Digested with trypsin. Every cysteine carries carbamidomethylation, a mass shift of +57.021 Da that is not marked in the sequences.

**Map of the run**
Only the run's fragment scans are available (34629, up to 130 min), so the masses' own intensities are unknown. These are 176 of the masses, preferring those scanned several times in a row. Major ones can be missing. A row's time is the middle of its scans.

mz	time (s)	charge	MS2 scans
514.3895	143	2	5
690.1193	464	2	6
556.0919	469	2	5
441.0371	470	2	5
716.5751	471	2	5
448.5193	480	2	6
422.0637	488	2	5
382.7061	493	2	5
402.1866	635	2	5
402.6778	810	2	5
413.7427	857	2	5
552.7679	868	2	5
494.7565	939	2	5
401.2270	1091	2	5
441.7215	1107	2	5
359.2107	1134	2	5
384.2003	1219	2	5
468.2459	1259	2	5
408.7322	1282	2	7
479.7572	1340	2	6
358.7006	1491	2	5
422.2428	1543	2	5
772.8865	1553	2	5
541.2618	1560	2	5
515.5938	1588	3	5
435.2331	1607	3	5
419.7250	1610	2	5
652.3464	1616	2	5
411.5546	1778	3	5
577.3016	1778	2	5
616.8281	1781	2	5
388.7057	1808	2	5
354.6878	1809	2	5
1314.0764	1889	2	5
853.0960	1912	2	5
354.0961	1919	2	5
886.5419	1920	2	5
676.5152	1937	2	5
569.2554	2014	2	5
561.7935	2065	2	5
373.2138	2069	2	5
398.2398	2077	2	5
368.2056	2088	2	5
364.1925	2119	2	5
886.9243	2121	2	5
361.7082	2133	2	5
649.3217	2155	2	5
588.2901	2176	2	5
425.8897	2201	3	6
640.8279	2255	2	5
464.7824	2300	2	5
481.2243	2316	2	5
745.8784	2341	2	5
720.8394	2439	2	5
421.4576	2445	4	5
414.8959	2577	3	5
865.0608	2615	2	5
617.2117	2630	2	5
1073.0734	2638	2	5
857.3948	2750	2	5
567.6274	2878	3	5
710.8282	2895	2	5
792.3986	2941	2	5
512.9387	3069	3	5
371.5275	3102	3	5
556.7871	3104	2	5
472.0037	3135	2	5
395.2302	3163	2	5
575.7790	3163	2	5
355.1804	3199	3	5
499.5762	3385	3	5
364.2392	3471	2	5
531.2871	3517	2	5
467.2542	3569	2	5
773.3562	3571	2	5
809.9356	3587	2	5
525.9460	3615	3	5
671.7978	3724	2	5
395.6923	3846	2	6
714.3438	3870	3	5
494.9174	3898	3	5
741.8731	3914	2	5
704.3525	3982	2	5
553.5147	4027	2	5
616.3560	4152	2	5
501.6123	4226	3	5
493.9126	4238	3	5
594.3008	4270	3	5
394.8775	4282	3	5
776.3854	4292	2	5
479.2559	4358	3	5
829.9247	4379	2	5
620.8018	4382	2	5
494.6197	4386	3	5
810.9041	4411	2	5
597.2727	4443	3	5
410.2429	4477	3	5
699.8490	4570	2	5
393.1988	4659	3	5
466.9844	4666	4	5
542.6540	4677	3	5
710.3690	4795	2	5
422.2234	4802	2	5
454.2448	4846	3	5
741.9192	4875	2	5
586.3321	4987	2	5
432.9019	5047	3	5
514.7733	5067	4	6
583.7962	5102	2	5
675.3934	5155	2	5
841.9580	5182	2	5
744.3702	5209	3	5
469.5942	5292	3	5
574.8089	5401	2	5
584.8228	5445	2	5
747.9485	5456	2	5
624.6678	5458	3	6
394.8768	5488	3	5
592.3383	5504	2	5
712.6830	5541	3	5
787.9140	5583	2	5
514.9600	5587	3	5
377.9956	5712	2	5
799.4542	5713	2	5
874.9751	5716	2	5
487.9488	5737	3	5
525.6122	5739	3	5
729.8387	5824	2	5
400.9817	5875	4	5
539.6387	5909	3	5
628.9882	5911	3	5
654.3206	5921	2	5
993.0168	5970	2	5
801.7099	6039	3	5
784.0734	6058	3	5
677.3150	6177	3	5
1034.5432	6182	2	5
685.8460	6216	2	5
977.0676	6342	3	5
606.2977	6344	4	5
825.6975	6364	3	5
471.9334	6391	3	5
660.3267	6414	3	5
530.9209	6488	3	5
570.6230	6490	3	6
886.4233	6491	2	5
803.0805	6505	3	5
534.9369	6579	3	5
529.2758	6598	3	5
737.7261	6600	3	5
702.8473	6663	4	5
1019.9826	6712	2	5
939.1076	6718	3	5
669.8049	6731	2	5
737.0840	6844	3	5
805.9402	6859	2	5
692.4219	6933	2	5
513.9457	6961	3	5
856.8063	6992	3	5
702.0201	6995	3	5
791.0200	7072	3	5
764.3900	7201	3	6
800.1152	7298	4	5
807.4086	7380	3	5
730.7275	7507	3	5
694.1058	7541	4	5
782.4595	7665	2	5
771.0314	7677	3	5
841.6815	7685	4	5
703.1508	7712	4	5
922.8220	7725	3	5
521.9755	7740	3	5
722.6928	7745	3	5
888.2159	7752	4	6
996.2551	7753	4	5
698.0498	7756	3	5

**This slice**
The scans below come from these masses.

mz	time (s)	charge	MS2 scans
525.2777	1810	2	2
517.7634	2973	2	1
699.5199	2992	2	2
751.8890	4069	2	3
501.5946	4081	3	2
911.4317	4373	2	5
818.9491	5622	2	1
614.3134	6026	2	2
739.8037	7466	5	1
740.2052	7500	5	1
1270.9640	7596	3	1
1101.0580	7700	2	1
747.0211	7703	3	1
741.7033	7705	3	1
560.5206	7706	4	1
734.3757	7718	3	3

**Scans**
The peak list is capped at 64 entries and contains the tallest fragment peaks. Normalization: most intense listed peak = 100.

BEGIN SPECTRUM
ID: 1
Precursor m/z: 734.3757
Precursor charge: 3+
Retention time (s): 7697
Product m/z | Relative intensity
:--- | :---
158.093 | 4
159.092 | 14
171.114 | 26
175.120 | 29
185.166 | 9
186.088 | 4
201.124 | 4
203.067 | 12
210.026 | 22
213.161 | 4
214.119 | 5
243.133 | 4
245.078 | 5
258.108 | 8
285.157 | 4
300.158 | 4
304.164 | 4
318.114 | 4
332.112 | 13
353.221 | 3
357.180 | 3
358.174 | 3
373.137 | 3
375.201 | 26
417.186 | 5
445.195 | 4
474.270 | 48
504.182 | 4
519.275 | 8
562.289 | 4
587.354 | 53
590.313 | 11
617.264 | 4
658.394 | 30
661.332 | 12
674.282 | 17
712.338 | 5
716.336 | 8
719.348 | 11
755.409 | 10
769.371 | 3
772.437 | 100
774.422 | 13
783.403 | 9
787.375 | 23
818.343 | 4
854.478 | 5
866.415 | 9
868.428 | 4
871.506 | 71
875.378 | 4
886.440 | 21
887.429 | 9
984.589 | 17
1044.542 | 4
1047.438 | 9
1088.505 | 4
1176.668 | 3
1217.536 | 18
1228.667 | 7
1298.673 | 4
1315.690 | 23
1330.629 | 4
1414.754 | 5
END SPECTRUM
Likeliest peptide: AVMDAGELVSDEIVNAIVAER
Match confidence: very strong, 99%
Peak annotations: 175.120 is y1; 304.164 is y2; 375.201 is y3; 474.270 is y4; 587.354 is y5; 658.394 is y6; 772.437 is y7; 871.506 is y8; 984.589 is y9; 1228.667 is y11; 1315.690 is y12; 1414.754 is y13; 171.114 is b2; 417.186 is b4; 674.282 is b7; 787.375 is b8; 886.440 is b9; 1088.505 is b11; 1217.536 is b12; 1330.629 is b13; 158.093 is y1-NH3; 358.174 is y3-NH3; 755.409 is y7-NH3; 854.478 is y8-NH3; 1298.673 is y12-NH3; 769.371 is b8-H2O; 868.428 is b9-H2O; 185.166 is internal LV-CO; 186.088 is internal NA; 203.067 is internal SD; 213.161 is internal LV; 214.119 is internal VN; 243.133 is internal EL; 245.078 is internal DE; 258.108 is internal AGE; 285.157 is internal VNA; 300.158 is internal GEL; 318.114 is internal MDA; 332.112 is internal SDE; 373.137 is internal DAGE; 445.195 is internal SDEI

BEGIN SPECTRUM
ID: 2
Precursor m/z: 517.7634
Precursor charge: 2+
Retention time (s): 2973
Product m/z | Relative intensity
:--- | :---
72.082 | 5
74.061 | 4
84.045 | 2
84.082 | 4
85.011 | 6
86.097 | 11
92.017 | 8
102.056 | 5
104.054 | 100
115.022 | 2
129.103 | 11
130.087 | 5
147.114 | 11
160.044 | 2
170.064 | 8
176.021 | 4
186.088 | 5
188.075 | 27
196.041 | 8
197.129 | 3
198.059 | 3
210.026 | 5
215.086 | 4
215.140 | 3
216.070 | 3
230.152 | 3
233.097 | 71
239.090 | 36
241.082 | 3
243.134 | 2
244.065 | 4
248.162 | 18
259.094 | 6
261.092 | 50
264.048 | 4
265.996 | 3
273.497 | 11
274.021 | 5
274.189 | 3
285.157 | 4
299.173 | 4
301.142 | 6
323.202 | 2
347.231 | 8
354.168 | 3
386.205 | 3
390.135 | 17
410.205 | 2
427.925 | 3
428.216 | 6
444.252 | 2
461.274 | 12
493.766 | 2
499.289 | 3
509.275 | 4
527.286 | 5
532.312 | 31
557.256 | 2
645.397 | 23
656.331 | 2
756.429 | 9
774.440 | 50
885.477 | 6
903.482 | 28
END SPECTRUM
Likeliest peptide: MEEIANVTK
Match confidence: very strong, 99%
Peak annotations: 147.114 is y1; 248.162 is y2; 347.231 is y3; 461.274 is y4; 532.312 is y5; 645.397 is y6; 323.202 is y6^2; 774.440 is y7; 903.482 is y8; 261.092 is b2; 390.135 is b3; 129.103 is y1-H2O; 130.087 is y1-NH3; 230.152 is y2-H2O; 444.252 is y4-NH3; 756.429 is y7-H2O; 885.477 is y8-H2O; 233.097 is a2; 186.088 is internal AN; 215.140 is internal EI-CO; 241.082 is internal EE-H2O; 243.134 is internal EI; 259.094 is internal EE; 285.157 is internal ANV; 299.173 is internal IAN; 386.205 is internal ANVT; 428.216 is internal EIAN; 72.082 is immonium V; 74.061 is immonium T; 84.045 is immonium E-H2O; 84.082 is immonium K-NH3; 86.097 is immonium L/I; 102.056 is immonium E; 104.054 is immonium M

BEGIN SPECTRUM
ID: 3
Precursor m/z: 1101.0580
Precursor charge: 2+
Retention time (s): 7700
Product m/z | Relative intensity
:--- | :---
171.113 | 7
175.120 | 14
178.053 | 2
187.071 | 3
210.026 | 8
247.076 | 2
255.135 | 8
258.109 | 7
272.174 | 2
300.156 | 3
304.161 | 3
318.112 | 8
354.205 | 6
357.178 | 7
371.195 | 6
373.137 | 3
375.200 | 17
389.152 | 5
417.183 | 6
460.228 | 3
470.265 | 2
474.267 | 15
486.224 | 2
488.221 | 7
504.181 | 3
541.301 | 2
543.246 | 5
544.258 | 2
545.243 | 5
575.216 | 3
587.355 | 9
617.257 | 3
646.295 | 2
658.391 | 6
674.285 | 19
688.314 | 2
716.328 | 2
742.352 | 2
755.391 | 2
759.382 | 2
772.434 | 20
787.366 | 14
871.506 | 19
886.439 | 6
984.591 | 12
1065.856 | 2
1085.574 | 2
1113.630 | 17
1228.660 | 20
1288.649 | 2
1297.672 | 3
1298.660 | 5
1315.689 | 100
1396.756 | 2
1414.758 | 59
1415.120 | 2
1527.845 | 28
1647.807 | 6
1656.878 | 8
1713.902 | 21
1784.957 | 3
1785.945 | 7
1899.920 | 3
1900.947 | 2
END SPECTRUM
Same neutral mass as scan 1, at another charge and at about the same time. Shared peaks include that scan's y5, y6, y7, y8, y9, y11, y12 and y13.
Likeliest peptide: AVMDAGELVSDEIVNAIVAER
Match confidence: very strong, 99%
Peak annotations: 175.120 is y1; 304.161 is y2; 375.200 is y3; 474.267 is y4; 587.355 is y5; 658.391 is y6; 772.434 is y7; 871.506 is y8; 984.591 is y9; 1113.630 is y10; 1228.660 is y11; 1315.689 is y12; 1414.758 is y13; 1527.845 is y14; 1656.878 is y15; 1713.902 is y16; 1784.957 is y17; 171.113 is b2; 417.183 is b4; 488.221 is b5; 545.243 is b6; 674.285 is b7; 787.366 is b8; 886.439 is b9; 1297.672 is y12-H2O; 1298.660 is y12-NH3; 1396.756 is y13-H2O; 460.228 is a5; 187.071 is internal DA; 247.076 is internal MD; 258.109 is internal AGE; 300.156 is internal GEL; 318.112 is internal MDA; 371.195 is internal AGEL; 373.137 is internal DAGE

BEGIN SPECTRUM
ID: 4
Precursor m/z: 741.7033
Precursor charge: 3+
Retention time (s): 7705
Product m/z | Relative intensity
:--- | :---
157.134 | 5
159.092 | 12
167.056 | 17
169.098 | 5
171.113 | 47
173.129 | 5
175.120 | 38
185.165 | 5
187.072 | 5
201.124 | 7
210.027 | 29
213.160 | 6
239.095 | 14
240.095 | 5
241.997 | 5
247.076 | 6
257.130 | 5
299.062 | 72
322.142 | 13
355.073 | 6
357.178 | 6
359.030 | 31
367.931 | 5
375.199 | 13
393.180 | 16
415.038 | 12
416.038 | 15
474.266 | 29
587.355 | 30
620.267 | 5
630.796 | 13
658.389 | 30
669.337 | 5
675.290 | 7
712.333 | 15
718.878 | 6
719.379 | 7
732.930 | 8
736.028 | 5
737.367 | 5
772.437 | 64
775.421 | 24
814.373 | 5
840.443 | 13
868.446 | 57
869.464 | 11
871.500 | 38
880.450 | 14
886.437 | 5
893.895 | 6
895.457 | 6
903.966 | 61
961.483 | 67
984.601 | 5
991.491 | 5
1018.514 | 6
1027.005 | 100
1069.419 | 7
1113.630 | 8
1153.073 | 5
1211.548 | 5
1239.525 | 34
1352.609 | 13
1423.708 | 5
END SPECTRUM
Against scan 1, this peptide measures about 21.98 Da heavier. Recurring here: that scan's y1, y3, y4, y5, y6, y7, y8 and y9. Moved by the same mass: that scan's b12 to 1239.525, b13 to 1352.609.
Likeliest peptide: AVMDAGELVSDEIVNAIVAER with a sodium ion in place of a proton (+21.982 Da) (unlocalised)
Match confidence: strong, 90%
Peak annotations: 175.120 is y1; 375.199 is y3; 474.266 is y4; 587.355 is y5; 658.389 is y6; 772.437 is y7; 871.500 is y8; 984.601 is y9; 1113.630 is y10; 669.337 is y12^2; 718.878 is y13^2; 775.421 is y14^2; 868.446 is y16^2; 903.966 is y17^2; 961.483 is y18^2; 1027.005 is y19^2; 171.113 is b2; 886.437 is b9; 1239.525 is b12; 1352.609 is b13; 895.457 is y17-NH3^2; 736.028 is p-NH3^3; 185.165 is internal LV-CO; 187.072 is internal DA; 213.160 is internal LV; 247.076 is internal MD; 719.379 is y13^2 M+1

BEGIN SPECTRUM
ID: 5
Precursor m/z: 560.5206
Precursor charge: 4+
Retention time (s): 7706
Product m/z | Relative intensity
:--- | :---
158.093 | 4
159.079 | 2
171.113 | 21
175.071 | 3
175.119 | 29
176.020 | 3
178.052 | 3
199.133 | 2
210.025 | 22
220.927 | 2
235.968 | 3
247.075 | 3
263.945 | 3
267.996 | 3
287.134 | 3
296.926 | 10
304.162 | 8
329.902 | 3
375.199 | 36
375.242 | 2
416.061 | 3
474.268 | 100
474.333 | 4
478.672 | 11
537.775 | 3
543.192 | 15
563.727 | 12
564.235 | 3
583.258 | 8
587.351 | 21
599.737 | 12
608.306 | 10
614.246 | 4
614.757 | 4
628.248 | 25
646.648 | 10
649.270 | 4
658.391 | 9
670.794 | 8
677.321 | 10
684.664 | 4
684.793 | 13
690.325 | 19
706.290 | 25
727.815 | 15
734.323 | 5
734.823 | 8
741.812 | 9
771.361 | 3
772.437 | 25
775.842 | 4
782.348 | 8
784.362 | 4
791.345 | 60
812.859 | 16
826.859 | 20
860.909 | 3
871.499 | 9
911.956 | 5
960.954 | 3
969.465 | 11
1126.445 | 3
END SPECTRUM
Against scan 1, the neutral mass is about 37.95 Da heavier. Shared peaks include that scan's y1, y2, y3, y4, y5, y6, y7 and y8. Shifted by that mass: that scan's b11 to 1126.445.
Likeliest peptide: AVMDAGELVSDEIVNAIVAER with a calcium ion in place of two protons (+37.947 Da); the site is not settled
Match confidence: strong, 90%
Peak annotations: 175.119 is y1; 304.162 is y2; 375.199 is y3; 474.268 is y4; 587.351 is y5; 658.391 is y6; 772.437 is y7; 871.499 is y8; 677.321 is y12^2; 911.956 is y17^2; 969.465 is y18^2; 171.113 is b2; 1126.445 is b11; 158.093 is y1-NH3; 287.134 is y2-NH3; 960.954 is y18-NH3^2; 247.075 is internal MD

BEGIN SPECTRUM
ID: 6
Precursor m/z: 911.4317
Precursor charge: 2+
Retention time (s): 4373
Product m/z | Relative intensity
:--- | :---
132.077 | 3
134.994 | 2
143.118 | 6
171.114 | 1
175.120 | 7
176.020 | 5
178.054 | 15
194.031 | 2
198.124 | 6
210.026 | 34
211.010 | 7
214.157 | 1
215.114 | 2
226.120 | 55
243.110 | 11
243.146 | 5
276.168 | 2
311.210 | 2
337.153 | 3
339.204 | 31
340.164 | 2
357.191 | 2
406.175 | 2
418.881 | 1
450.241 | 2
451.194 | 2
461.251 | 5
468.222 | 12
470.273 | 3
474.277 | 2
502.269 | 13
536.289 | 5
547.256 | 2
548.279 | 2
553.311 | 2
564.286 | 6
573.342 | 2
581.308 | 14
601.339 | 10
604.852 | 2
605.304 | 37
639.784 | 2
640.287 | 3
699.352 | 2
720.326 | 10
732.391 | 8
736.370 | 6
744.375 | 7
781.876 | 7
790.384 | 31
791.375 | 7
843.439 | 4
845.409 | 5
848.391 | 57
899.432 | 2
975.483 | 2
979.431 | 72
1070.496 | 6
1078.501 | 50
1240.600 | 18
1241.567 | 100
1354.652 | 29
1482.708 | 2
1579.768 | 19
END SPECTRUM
Likeliest peptide: GGQPQIYVMGADGSGQTR
Match confidence: very strong, 99%
Peak annotations: 175.120 is y1; 276.168 is y2; 461.251 is y4; 548.279 is y5; 605.304 is y6; 720.326 is y7; 791.375 is y8; 848.391 is y9; 979.431 is y10; 1078.501 is y11; 1241.567 is y12; 1354.652 is y13; 1482.708 is y14; 1579.768 is y15; 790.384 is y15^2; 243.110 is b3; 340.164 is b4; 468.222 is b5; 581.308 is b6; 744.375 is b7; 843.439 is b8; 781.876 is y15-NH3^2; 845.409 is y16-H2O^2; 451.194 is b5-NH3; 564.286 is b6-NH3; 215.114 is a3; 553.311 is a6; 198.124 is internal QP-CO; 226.120 is internal QP; 339.204 is internal PQI; 502.269 is internal PQIY; 601.339 is internal PQIYV

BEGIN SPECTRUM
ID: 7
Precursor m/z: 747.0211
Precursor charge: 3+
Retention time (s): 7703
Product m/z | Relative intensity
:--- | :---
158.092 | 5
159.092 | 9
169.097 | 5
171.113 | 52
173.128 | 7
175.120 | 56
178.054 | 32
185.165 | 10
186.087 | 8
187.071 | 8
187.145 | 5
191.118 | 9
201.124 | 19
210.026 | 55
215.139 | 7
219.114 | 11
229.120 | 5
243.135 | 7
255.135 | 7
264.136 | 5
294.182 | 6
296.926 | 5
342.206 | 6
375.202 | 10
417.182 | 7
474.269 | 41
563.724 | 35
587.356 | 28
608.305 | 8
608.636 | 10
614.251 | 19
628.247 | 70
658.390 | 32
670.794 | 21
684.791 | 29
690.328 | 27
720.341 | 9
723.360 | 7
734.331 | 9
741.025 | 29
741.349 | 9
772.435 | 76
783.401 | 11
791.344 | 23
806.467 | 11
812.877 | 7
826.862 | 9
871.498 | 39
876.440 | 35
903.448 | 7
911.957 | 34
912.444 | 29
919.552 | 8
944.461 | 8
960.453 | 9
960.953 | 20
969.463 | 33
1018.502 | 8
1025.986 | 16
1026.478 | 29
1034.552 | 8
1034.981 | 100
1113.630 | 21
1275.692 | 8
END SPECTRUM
The same neutral mass as scan 5, at another charge and at about the same time. Shared peaks include scan 5's y3, y4, y5, y6, y7, y8, y17^2 and y18^2.
Likeliest peptide: AVMDAGELVSDEIVNAIVAER, carrying a calcium ion in place of two protons (+37.947 Da) at an undetermined site
Match confidence: strong, 90%
Peak annotations: 175.120 is y1; 375.202 is y3; 474.269 is y4; 587.356 is y5; 294.182 is y5^2; 658.390 is y6; 772.435 is y7; 871.498 is y8; 1113.630 is y10; 783.401 is y14^2; 876.440 is y16^2; 911.957 is y17^2; 969.463 is y18^2; 1034.981 is y19^2; 690.328 is y19^3; 171.113 is b2; 417.182 is b4; 158.092 is y1-NH3; 903.448 is y17-NH3^2; 960.453 is y18-H2O^2; 960.953 is y18-NH3^2; 1025.986 is y19-H2O^2; 1026.478 is y19-NH3^2; 741.025 is p-H2O^3; 741.349 is p-NH3^3; 186.087 is internal NA; 187.071 is internal DA; 215.139 is internal EL-CO; 243.135 is internal EL; 342.206 is internal ELV

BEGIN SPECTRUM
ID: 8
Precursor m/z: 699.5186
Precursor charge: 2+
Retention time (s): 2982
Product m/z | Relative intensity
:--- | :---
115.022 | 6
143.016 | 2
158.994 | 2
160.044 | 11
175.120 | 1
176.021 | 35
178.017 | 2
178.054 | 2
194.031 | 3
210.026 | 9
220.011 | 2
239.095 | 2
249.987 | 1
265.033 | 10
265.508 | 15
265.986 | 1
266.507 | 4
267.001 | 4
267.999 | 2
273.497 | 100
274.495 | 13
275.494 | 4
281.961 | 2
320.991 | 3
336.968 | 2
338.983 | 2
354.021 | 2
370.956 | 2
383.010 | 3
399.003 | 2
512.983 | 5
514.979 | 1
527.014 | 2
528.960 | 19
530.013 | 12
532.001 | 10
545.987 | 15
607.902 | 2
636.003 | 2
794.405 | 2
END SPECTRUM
Likeliest peptide: none found

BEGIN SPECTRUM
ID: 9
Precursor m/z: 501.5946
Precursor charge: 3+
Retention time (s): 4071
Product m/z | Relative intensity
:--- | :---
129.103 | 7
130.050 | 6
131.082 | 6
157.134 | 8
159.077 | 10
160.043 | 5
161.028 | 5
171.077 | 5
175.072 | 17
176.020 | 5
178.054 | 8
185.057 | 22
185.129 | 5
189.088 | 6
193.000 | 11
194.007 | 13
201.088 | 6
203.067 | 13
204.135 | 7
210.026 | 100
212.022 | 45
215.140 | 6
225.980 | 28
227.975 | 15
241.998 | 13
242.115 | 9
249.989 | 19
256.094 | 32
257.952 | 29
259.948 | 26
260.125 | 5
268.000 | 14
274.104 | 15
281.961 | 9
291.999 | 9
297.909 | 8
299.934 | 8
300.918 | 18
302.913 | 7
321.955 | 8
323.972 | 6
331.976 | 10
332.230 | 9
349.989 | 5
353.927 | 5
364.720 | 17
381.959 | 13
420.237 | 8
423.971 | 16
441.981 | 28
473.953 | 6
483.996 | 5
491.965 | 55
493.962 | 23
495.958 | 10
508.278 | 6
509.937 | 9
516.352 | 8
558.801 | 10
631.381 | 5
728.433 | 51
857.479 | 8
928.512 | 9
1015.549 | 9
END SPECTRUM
Likeliest peptide: DSALTSAEPDALKGK
Match confidence: very strong, 99%
Peak annotations: 204.135 is y2; 332.230 is y3; 516.352 is y5; 631.381 is y6; 728.433 is y7; 364.720 is y7^2; 857.479 is y8; 928.512 is y9; 1015.549 is y10; 508.278 is y10^2; 558.801 is y11^2; 203.067 is b2; 274.104 is b3; 129.103 is y1-H2O; 420.237 is y8-H2O^2; 185.057 is b2-H2O; 256.094 is b3-H2O; 175.072 is a2; 242.115 is internal TSA-H2O; 260.125 is internal TSA

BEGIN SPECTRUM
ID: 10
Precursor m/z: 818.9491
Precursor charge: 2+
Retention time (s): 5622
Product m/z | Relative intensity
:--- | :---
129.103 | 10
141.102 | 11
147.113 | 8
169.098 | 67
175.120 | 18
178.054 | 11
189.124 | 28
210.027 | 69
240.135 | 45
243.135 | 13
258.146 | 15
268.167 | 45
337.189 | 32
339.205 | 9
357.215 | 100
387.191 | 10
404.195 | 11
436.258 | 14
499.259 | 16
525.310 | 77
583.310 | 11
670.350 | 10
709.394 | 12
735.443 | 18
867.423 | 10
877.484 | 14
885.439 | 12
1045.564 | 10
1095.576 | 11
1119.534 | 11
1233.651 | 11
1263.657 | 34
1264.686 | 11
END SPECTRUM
Likeliest peptide: no reliable match

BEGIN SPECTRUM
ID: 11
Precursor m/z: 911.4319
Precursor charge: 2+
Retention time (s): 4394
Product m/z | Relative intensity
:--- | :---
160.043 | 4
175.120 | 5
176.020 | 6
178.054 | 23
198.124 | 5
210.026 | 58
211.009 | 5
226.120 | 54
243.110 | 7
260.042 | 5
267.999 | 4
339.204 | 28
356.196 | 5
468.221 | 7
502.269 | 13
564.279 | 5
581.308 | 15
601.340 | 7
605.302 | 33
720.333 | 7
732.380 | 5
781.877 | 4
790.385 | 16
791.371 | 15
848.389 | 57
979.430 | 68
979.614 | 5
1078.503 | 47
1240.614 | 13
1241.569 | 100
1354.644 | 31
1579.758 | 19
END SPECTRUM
Same precursor as scan 6 and at about the same time. Recurring here: scan 6's y8, y9, y10, y11, y12, y13, y15 and y15^2.
Likeliest peptide: GGQPQIYVMGADGSGQTR
Match confidence: very strong, 99%
Peak annotations: 175.120 is y1; 605.302 is y6; 720.333 is y7; 791.371 is y8; 848.389 is y9; 979.430 is y10; 1078.503 is y11; 1241.569 is y12; 1354.644 is y13; 1579.758 is y15; 790.385 is y15^2; 243.110 is b3; 468.221 is b5; 581.308 is b6; 781.877 is y15-NH3^2; 564.279 is b6-NH3; 198.124 is internal QP-CO; 226.120 is internal QP; 339.204 is internal PQI; 502.269 is internal PQIY; 601.340 is internal PQIYV; 732.380 is internal PQIYVM

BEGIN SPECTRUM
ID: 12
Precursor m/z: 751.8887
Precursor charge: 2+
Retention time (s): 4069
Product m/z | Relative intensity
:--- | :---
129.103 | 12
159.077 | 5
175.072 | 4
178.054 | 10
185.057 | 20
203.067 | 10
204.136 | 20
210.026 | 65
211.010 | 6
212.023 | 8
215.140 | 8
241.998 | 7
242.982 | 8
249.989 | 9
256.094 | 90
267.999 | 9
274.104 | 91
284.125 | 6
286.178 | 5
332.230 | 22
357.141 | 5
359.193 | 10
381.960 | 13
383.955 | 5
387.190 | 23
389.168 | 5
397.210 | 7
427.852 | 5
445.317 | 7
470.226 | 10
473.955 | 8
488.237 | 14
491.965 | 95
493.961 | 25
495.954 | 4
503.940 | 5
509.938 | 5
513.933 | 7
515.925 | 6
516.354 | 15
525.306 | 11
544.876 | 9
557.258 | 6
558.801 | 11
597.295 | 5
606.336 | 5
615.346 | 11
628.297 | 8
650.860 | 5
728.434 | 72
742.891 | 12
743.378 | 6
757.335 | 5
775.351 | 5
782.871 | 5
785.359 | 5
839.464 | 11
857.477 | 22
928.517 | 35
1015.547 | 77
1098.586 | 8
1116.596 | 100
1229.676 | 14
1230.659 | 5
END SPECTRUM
Same neutral mass as scan 9, in a different charge state and at about the same time. The peaks in common include scan 9's y2, y3, y5, y7, y8, y9, y10 and y11^2.
Likeliest peptide: DSALTSAEPDALKGK
Match confidence: very strong, 99%
Peak annotations: 204.136 is y2; 332.230 is y3; 445.317 is y4; 516.354 is y5; 728.434 is y7; 857.477 is y8; 928.517 is y9; 1015.547 is y10; 1116.596 is y11; 558.801 is y11^2; 1229.676 is y12; 615.346 is y12^2; 650.860 is y13^2; 203.067 is b2; 274.104 is b3; 387.190 is b4; 488.237 is b5; 775.351 is b8; 129.103 is y1-H2O; 839.464 is y8-H2O; 1098.586 is y11-H2O; 606.336 is y12-H2O^2; 185.057 is b2-H2O; 256.094 is b3-H2O; 470.226 is b5-H2O; 557.258 is b6-H2O; 628.297 is b7-H2O; 757.335 is b8-H2O; 175.072 is a2; 359.193 is a4; 742.891 is p-H2O^2; 743.378 is p-NH3^2; 159.077 is internal SA; 215.140 is internal LT; 284.125 is internal PDA; 286.178 is internal ALT; 389.168 is internal TSAE; 397.210 is internal PDAL; 525.306 is internal PDALK

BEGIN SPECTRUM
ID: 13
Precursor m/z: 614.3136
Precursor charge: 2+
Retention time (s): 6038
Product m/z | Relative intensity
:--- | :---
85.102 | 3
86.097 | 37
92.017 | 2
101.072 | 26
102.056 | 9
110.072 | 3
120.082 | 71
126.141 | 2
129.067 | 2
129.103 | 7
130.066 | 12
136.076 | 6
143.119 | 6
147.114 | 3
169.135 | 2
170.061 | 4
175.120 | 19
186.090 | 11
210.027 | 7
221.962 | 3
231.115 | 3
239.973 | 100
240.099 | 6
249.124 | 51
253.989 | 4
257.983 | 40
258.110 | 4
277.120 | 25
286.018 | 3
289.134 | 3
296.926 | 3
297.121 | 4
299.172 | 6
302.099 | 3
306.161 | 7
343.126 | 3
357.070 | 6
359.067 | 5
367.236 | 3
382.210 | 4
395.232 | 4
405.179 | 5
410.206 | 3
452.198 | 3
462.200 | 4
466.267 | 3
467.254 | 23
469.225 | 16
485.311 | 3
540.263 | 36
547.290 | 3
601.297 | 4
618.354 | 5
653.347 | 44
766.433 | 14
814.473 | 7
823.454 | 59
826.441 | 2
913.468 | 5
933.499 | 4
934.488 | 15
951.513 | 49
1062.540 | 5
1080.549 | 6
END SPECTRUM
Likeliest peptide: FEQGLLAYMR
Match confidence: very strong, 99%
Peak annotations: 175.120 is y1; 306.161 is y2; 469.225 is y3; 540.263 is y4; 653.347 is y5; 766.433 is y6; 823.454 is y7; 951.513 is y8; 1080.549 is y9; 277.120 is b2; 405.179 is b3; 462.200 is b4; 289.134 is y2-NH3; 452.198 is y3-NH3; 934.488 is y8-NH3; 1062.540 is y9-H2O; 249.124 is a2; 240.099 is internal EQ-H2O; 258.110 is internal EQ; 299.172 is internal QGL; 86.097 is immonium L/I; 101.072 is immonium Q; 102.056 is immonium E; 120.082 is immonium F; 136.076 is immonium Y

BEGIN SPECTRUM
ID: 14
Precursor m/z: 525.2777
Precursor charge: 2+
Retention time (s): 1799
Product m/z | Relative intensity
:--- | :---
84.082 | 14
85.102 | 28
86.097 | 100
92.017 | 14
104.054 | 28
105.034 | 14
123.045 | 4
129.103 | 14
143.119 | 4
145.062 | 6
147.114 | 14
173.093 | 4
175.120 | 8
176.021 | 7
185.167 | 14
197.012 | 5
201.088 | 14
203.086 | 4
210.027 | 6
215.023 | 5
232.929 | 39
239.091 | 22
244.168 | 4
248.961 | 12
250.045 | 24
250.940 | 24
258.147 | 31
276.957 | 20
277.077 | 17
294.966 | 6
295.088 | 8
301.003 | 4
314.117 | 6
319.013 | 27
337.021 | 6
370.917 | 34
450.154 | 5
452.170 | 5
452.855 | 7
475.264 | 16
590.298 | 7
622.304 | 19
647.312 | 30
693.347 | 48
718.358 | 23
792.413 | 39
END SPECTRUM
Likeliest peptide: SGIVASTTADK
Match confidence: very strong, 99%
Peak annotations: 147.114 is y1; 622.304 is y6; 693.347 is y7; 792.413 is y8; 145.062 is b2; 258.147 is b3; 129.103 is y1-H2O; 84.082 is immonium K-NH3; 86.097 is immonium L/I

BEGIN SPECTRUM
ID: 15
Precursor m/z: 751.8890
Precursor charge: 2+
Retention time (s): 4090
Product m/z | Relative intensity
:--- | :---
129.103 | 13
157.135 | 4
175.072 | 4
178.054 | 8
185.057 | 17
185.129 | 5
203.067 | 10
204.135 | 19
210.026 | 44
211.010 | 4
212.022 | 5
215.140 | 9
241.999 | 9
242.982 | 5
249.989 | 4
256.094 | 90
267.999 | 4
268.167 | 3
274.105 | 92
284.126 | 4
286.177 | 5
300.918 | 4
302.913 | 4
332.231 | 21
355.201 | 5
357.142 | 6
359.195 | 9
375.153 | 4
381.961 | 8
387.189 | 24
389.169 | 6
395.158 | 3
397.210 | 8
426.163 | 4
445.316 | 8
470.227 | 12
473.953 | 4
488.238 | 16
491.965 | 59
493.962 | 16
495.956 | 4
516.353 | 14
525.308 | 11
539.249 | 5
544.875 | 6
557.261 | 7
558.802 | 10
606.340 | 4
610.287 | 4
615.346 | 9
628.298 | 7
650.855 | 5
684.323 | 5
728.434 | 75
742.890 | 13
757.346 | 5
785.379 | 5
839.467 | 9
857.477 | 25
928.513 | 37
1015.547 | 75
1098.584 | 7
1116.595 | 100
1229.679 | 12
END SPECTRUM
The same precursor as scan 12 and at about the same time. Shared peaks include that scan's y7, y8, y9, y10, y11, y11^2, y12 and y12^2.
Likeliest peptide: DSALTSAEPDALKGK
Match confidence: very strong, 99%
Peak annotations: 204.135 is y2; 332.231 is y3; 445.316 is y4; 516.353 is y5; 728.434 is y7; 857.477 is y8; 928.513 is y9; 1015.547 is y10; 1116.595 is y11; 558.802 is y11^2; 1229.679 is y12; 615.346 is y12^2; 203.067 is b2; 274.105 is b3; 387.189 is b4; 488.238 is b5; 129.103 is y1-H2O; 839.467 is y8-H2O; 1098.584 is y11-H2O; 606.340 is y12-H2O^2; 185.057 is b2-H2O; 256.094 is b3-H2O; 470.227 is b5-H2O; 557.261 is b6-H2O; 628.298 is b7-H2O; 757.346 is b8-H2O; 175.072 is a2; 359.195 is a4; 742.890 is p-H2O^2; 157.135 is internal AL-CO; 185.129 is internal AL; 215.140 is internal LT; 268.167 is internal ALT-H2O; 284.126 is internal PDA; 286.177 is internal ALT; 389.169 is internal TSAE; 397.210 is internal PDAL; 525.308 is internal PDALK

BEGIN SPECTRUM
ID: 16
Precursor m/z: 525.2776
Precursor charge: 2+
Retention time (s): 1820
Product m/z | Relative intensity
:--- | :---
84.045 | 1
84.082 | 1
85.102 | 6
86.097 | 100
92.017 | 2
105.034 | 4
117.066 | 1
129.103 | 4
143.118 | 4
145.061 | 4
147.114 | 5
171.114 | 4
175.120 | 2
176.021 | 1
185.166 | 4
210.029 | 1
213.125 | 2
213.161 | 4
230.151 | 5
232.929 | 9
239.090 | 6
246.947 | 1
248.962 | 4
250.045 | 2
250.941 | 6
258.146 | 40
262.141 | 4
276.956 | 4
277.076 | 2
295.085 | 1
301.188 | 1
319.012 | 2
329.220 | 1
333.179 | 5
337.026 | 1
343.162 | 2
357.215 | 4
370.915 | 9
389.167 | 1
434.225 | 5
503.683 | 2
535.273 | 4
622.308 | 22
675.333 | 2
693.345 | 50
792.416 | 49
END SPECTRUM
Same precursor as scan 14 and at about the same time. Shared peaks include that scan's b2, b3, y1, y6, y7 and y8.
Likeliest peptide: SGIVASTTADK
Match confidence: very strong, 99%
Peak annotations: 147.114 is y1; 262.141 is y2; 333.179 is y3; 434.225 is y4; 535.273 is y5; 622.308 is y6; 693.345 is y7; 792.416 is y8; 145.061 is b2; 258.146 is b3; 357.215 is b4; 129.103 is y1-H2O; 675.333 is y7-H2O; 117.066 is a2; 230.151 is a3; 329.220 is a4; 143.118 is internal GI-CO; 171.114 is internal GI; 185.166 is internal IV-CO; 213.161 is internal IV; 389.167 is internal TTAD; 84.082 is immonium K-NH3; 86.097 is immonium L/I

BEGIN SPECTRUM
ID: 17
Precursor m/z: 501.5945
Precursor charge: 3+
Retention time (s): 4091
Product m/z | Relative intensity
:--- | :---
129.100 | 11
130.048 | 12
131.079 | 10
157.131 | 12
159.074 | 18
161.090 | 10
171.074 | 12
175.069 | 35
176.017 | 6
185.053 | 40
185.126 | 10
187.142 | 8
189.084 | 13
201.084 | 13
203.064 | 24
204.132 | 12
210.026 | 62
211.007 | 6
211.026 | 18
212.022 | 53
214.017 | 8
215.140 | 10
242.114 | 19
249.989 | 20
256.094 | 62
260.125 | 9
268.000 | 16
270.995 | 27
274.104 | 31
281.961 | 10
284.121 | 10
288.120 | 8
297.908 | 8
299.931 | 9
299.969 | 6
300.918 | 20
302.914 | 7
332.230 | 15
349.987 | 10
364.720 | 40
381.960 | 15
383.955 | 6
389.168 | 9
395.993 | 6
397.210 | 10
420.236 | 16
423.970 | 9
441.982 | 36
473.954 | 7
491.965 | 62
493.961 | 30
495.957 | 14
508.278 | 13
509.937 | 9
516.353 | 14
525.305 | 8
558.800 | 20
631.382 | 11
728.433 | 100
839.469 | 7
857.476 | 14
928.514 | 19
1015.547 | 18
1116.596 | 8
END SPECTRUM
The same precursor as scan 9 and at about the same time. The peaks in common include scan 9's y6, y7, y7^2, y8, y9, y10, y10^2 and y11^2.
Likeliest peptide: DSALTSAEPDALKGK
Match confidence: very strong, 99%
Peak annotations: 332.230 is y3; 516.353 is y5; 631.382 is y6; 728.433 is y7; 364.720 is y7^2; 857.476 is y8; 928.514 is y9; 1015.547 is y10; 508.278 is y10^2; 1116.596 is y11; 558.800 is y11^2; 274.104 is b3; 839.469 is y8-H2O; 420.236 is y8-H2O^2; 256.094 is b3-H2O; 215.140 is internal LT; 242.114 is internal TSA-H2O; 260.125 is internal TSA; 288.120 is internal SAE; 389.168 is internal TSAE; 397.210 is internal PDAL; 525.305 is internal PDALK

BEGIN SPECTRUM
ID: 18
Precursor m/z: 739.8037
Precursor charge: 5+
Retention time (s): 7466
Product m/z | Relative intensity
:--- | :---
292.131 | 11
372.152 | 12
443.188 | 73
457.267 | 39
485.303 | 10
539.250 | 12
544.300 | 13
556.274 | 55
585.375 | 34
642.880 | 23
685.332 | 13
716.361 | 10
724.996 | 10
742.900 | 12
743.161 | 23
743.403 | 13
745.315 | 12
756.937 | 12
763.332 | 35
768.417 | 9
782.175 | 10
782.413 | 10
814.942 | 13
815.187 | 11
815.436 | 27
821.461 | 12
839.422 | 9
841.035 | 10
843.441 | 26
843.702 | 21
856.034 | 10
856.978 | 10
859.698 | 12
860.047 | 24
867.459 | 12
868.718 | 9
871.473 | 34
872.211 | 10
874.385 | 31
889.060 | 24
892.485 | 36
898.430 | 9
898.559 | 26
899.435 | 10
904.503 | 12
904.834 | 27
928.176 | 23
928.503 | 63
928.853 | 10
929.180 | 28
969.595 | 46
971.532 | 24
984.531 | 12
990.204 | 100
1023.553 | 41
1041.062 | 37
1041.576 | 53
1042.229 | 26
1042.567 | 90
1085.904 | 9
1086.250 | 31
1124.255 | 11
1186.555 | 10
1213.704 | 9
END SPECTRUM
Likeliest peptide: IVLNMGVGEATADSKKPTVAAEDLAMIAGQKPVITR
Match confidence: strong, 90%
Peak annotations: 585.375 is y5; 898.559 is y8; 969.595 is y9; 485.303 is y9^2; 1213.704 is y11; 642.880 is y12^2; 756.937 is y14^2; 821.461 is y15^2; 856.978 is y16^2; 892.485 is y17^2; 1041.062 is y20^2; 904.503 is y26^3; 928.176 is y27^3; 990.204 is y29^3; 1042.229 is y31^3; 1085.904 is y32^3; 984.531 is b10; 904.834 is y26^3 M+1; 928.503 is y27^3 M+1; 1042.567 is y31^3 M+1

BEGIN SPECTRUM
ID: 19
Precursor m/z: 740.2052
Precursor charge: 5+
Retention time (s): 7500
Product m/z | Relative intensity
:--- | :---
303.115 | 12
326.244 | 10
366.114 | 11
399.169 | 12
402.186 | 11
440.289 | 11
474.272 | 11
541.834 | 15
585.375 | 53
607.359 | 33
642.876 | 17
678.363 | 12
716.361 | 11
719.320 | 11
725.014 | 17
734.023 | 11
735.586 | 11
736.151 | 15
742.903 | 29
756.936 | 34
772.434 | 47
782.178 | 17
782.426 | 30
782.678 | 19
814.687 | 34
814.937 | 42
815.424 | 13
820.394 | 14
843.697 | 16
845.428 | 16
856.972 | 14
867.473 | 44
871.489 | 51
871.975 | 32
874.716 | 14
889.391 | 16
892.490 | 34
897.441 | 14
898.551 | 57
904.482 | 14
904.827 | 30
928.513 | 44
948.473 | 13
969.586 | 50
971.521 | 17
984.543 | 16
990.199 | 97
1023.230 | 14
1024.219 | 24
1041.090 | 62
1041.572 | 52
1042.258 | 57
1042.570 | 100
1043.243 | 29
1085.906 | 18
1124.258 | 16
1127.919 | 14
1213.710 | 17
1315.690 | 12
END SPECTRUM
Likeliest peptide: IVLNMGVGEATADSKKPTVAAEDLAMIAGQKPVITR isolated at M+2
Match confidence: strong, 85%
Peak annotations: 585.375 is y5; 898.551 is y8; 969.586 is y9; 541.834 is y10^2; 1213.710 is y11; 607.359 is y11^2; 642.876 is y12^2; 756.936 is y14^2; 856.972 is y16^2; 892.490 is y17^2; 1041.090 is y20^2; 990.199 is y29^3; 1023.230 is y30^3; 1085.906 is y32^3; 326.244 is b3; 440.289 is b4; 303.115 is internal NMG

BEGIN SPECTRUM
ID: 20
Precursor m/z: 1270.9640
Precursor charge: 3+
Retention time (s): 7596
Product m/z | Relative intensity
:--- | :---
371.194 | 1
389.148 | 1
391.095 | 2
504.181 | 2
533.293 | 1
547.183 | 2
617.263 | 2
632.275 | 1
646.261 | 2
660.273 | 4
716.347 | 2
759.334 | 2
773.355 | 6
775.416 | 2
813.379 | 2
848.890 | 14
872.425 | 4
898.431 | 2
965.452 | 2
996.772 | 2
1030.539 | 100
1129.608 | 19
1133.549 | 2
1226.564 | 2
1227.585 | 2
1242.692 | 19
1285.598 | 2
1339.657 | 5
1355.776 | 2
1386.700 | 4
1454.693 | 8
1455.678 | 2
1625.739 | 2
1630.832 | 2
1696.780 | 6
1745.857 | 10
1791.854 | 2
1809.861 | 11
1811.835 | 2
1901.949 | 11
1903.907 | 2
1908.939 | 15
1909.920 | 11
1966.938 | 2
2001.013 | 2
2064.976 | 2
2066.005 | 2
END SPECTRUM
Likeliest peptide: SVTSTAGEGGHELLDGNALVGVDCDILVPSALENMIR isolated at M+1
Match confidence: strong, 90%
Peak annotations: 533.293 is y4; 775.416 is y6; 1030.539 is y9; 1129.608 is y10; 1242.692 is y11; 1355.776 is y12; 1630.832 is y14; 1745.857 is y15; 1901.949 is y17; 2001.013 is y18; 1226.564 is b13; 1339.657 is b14; 1454.693 is b15; 1625.739 is b17; 813.379 is b17^2; 1696.780 is b18; 848.890 is b18^2; 1809.861 is b19; 1908.939 is b20; 1791.854 is b19-H2O; 371.194 is internal VGVD; 389.148 is internal CDI; 391.095 is internal DCD; 504.181 is internal DCDI

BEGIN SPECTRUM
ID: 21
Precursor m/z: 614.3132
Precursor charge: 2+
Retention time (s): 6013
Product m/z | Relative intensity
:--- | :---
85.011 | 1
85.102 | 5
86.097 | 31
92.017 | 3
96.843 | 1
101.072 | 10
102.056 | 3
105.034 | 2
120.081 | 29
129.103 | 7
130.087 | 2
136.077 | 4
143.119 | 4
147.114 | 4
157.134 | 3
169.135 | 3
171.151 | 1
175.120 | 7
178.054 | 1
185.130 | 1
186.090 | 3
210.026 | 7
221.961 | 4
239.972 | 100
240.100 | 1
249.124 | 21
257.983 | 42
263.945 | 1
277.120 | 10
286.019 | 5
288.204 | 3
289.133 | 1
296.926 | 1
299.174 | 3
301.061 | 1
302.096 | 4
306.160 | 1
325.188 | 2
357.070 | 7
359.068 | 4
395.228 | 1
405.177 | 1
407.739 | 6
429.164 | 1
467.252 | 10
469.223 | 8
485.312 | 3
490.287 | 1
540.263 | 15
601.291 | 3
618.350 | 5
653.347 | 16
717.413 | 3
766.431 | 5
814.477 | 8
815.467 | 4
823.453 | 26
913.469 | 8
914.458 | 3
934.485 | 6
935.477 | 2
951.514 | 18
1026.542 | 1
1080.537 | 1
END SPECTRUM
The same precursor as scan 13 and at about the same time. Recurring here: scan 13's y1, y2, y3, y4, y5, y6, y7 and y8.
Likeliest peptide: FEQGLLAYMR
Match confidence: very strong, 99%
Peak annotations: 175.120 is y1; 306.160 is y2; 469.223 is y3; 540.263 is y4; 653.347 is y5; 766.431 is y6; 823.453 is y7; 951.514 is y8; 277.120 is b2; 405.177 is b3; 289.133 is y2-NH3; 934.485 is y8-NH3; 249.124 is a2; 157.134 is internal LA-CO; 185.130 is internal LA; 186.090 is internal QG; 299.174 is internal QGL; 86.097 is immonium L/I; 101.072 is immonium Q; 102.056 is immonium E; 120.081 is immonium F; 136.077 is immonium Y

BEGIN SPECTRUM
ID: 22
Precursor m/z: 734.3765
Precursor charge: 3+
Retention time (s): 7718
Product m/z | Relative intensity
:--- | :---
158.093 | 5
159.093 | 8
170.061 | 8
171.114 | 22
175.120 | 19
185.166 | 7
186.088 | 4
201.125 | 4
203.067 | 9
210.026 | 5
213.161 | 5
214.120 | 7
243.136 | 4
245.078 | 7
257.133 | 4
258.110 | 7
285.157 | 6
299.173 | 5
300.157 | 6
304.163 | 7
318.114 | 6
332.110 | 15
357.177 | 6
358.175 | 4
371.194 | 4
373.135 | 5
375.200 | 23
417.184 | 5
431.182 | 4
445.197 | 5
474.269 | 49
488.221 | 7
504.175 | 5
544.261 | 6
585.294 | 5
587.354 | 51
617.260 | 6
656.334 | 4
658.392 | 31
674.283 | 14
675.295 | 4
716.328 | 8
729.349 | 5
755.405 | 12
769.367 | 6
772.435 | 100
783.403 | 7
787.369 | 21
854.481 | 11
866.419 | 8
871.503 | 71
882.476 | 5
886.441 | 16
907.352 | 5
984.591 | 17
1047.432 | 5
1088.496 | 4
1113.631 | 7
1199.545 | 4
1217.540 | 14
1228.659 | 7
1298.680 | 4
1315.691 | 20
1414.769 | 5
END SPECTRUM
The same precursor as scan 1 and at about the same time. The peaks in common include scan 1's y5, y6, y7, y8, y9, y11, y12 and y13.
Likeliest peptide: AVMDAGELVSDEIVNAIVAER
Match confidence: very strong, 99%
Peak annotations: 175.120 is y1; 304.163 is y2; 375.200 is y3; 474.269 is y4; 587.354 is y5; 658.392 is y6; 772.435 is y7; 871.503 is y8; 984.591 is y9; 1113.631 is y10; 1228.659 is y11; 1315.691 is y12; 1414.769 is y13; 171.114 is b2; 417.184 is b4; 488.221 is b5; 674.283 is b7; 787.369 is b8; 886.441 is b9; 1088.496 is b11; 1217.540 is b12; 158.093 is y1-NH3; 358.175 is y3-NH3; 755.405 is y7-NH3; 854.481 is y8-NH3; 185.166 is internal LV-CO; 186.088 is internal NA; 203.067 is internal SD; 213.161 is internal LV; 214.120 is internal VN; 243.136 is internal EL; 245.078 is internal DE; 258.110 is internal AGE; 285.157 is internal VNA; 299.173 is internal NAI; 300.157 is internal GEL; 318.114 is internal MDA; 332.110 is internal SDE; 371.194 is internal AGEL; 373.135 is internal DAGE; 431.182 is internal VSDE; 445.197 is internal SDEI

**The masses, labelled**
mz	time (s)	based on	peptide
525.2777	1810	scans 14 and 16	SGIVASTTADK
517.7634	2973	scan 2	MEEIANVTK
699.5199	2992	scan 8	unknown
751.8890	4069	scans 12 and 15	DSALTSAEPDALKGK
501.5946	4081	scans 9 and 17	DSALTSAEPDALKGK
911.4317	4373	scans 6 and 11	GGQPQIYVMGADGSGQTR
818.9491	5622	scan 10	unknown
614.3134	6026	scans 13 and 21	FEQGLLAYMR
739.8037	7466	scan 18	IVLNMGVGEATADSKKPTVAAEDLAMIAGQKPVITR
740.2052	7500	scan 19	IVLNMGVGEATADSKKPTVAAEDLAMIAGQKPVITR isolated at M+2
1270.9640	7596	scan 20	SVTSTAGEGGHELLDGNALVGVDCDILVPSALENMIR isolated at M+1
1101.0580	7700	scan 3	AVMDAGELVSDEIVNAIVAER
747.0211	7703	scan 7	AVMDAGELVSDEIVNAIVAER plus a calcium ion in place of two protons (+37.947 Da), site not determined
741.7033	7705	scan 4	AVMDAGELVSDEIVNAIVAER with a sodium ion in place of a proton (+21.982 Da) (unlocalised)
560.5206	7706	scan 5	AVMDAGELVSDEIVNAIVAER plus a calcium ion in place of two protons (+37.947 Da), site not determined
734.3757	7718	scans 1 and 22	AVMDAGELVSDEIVNAIVAER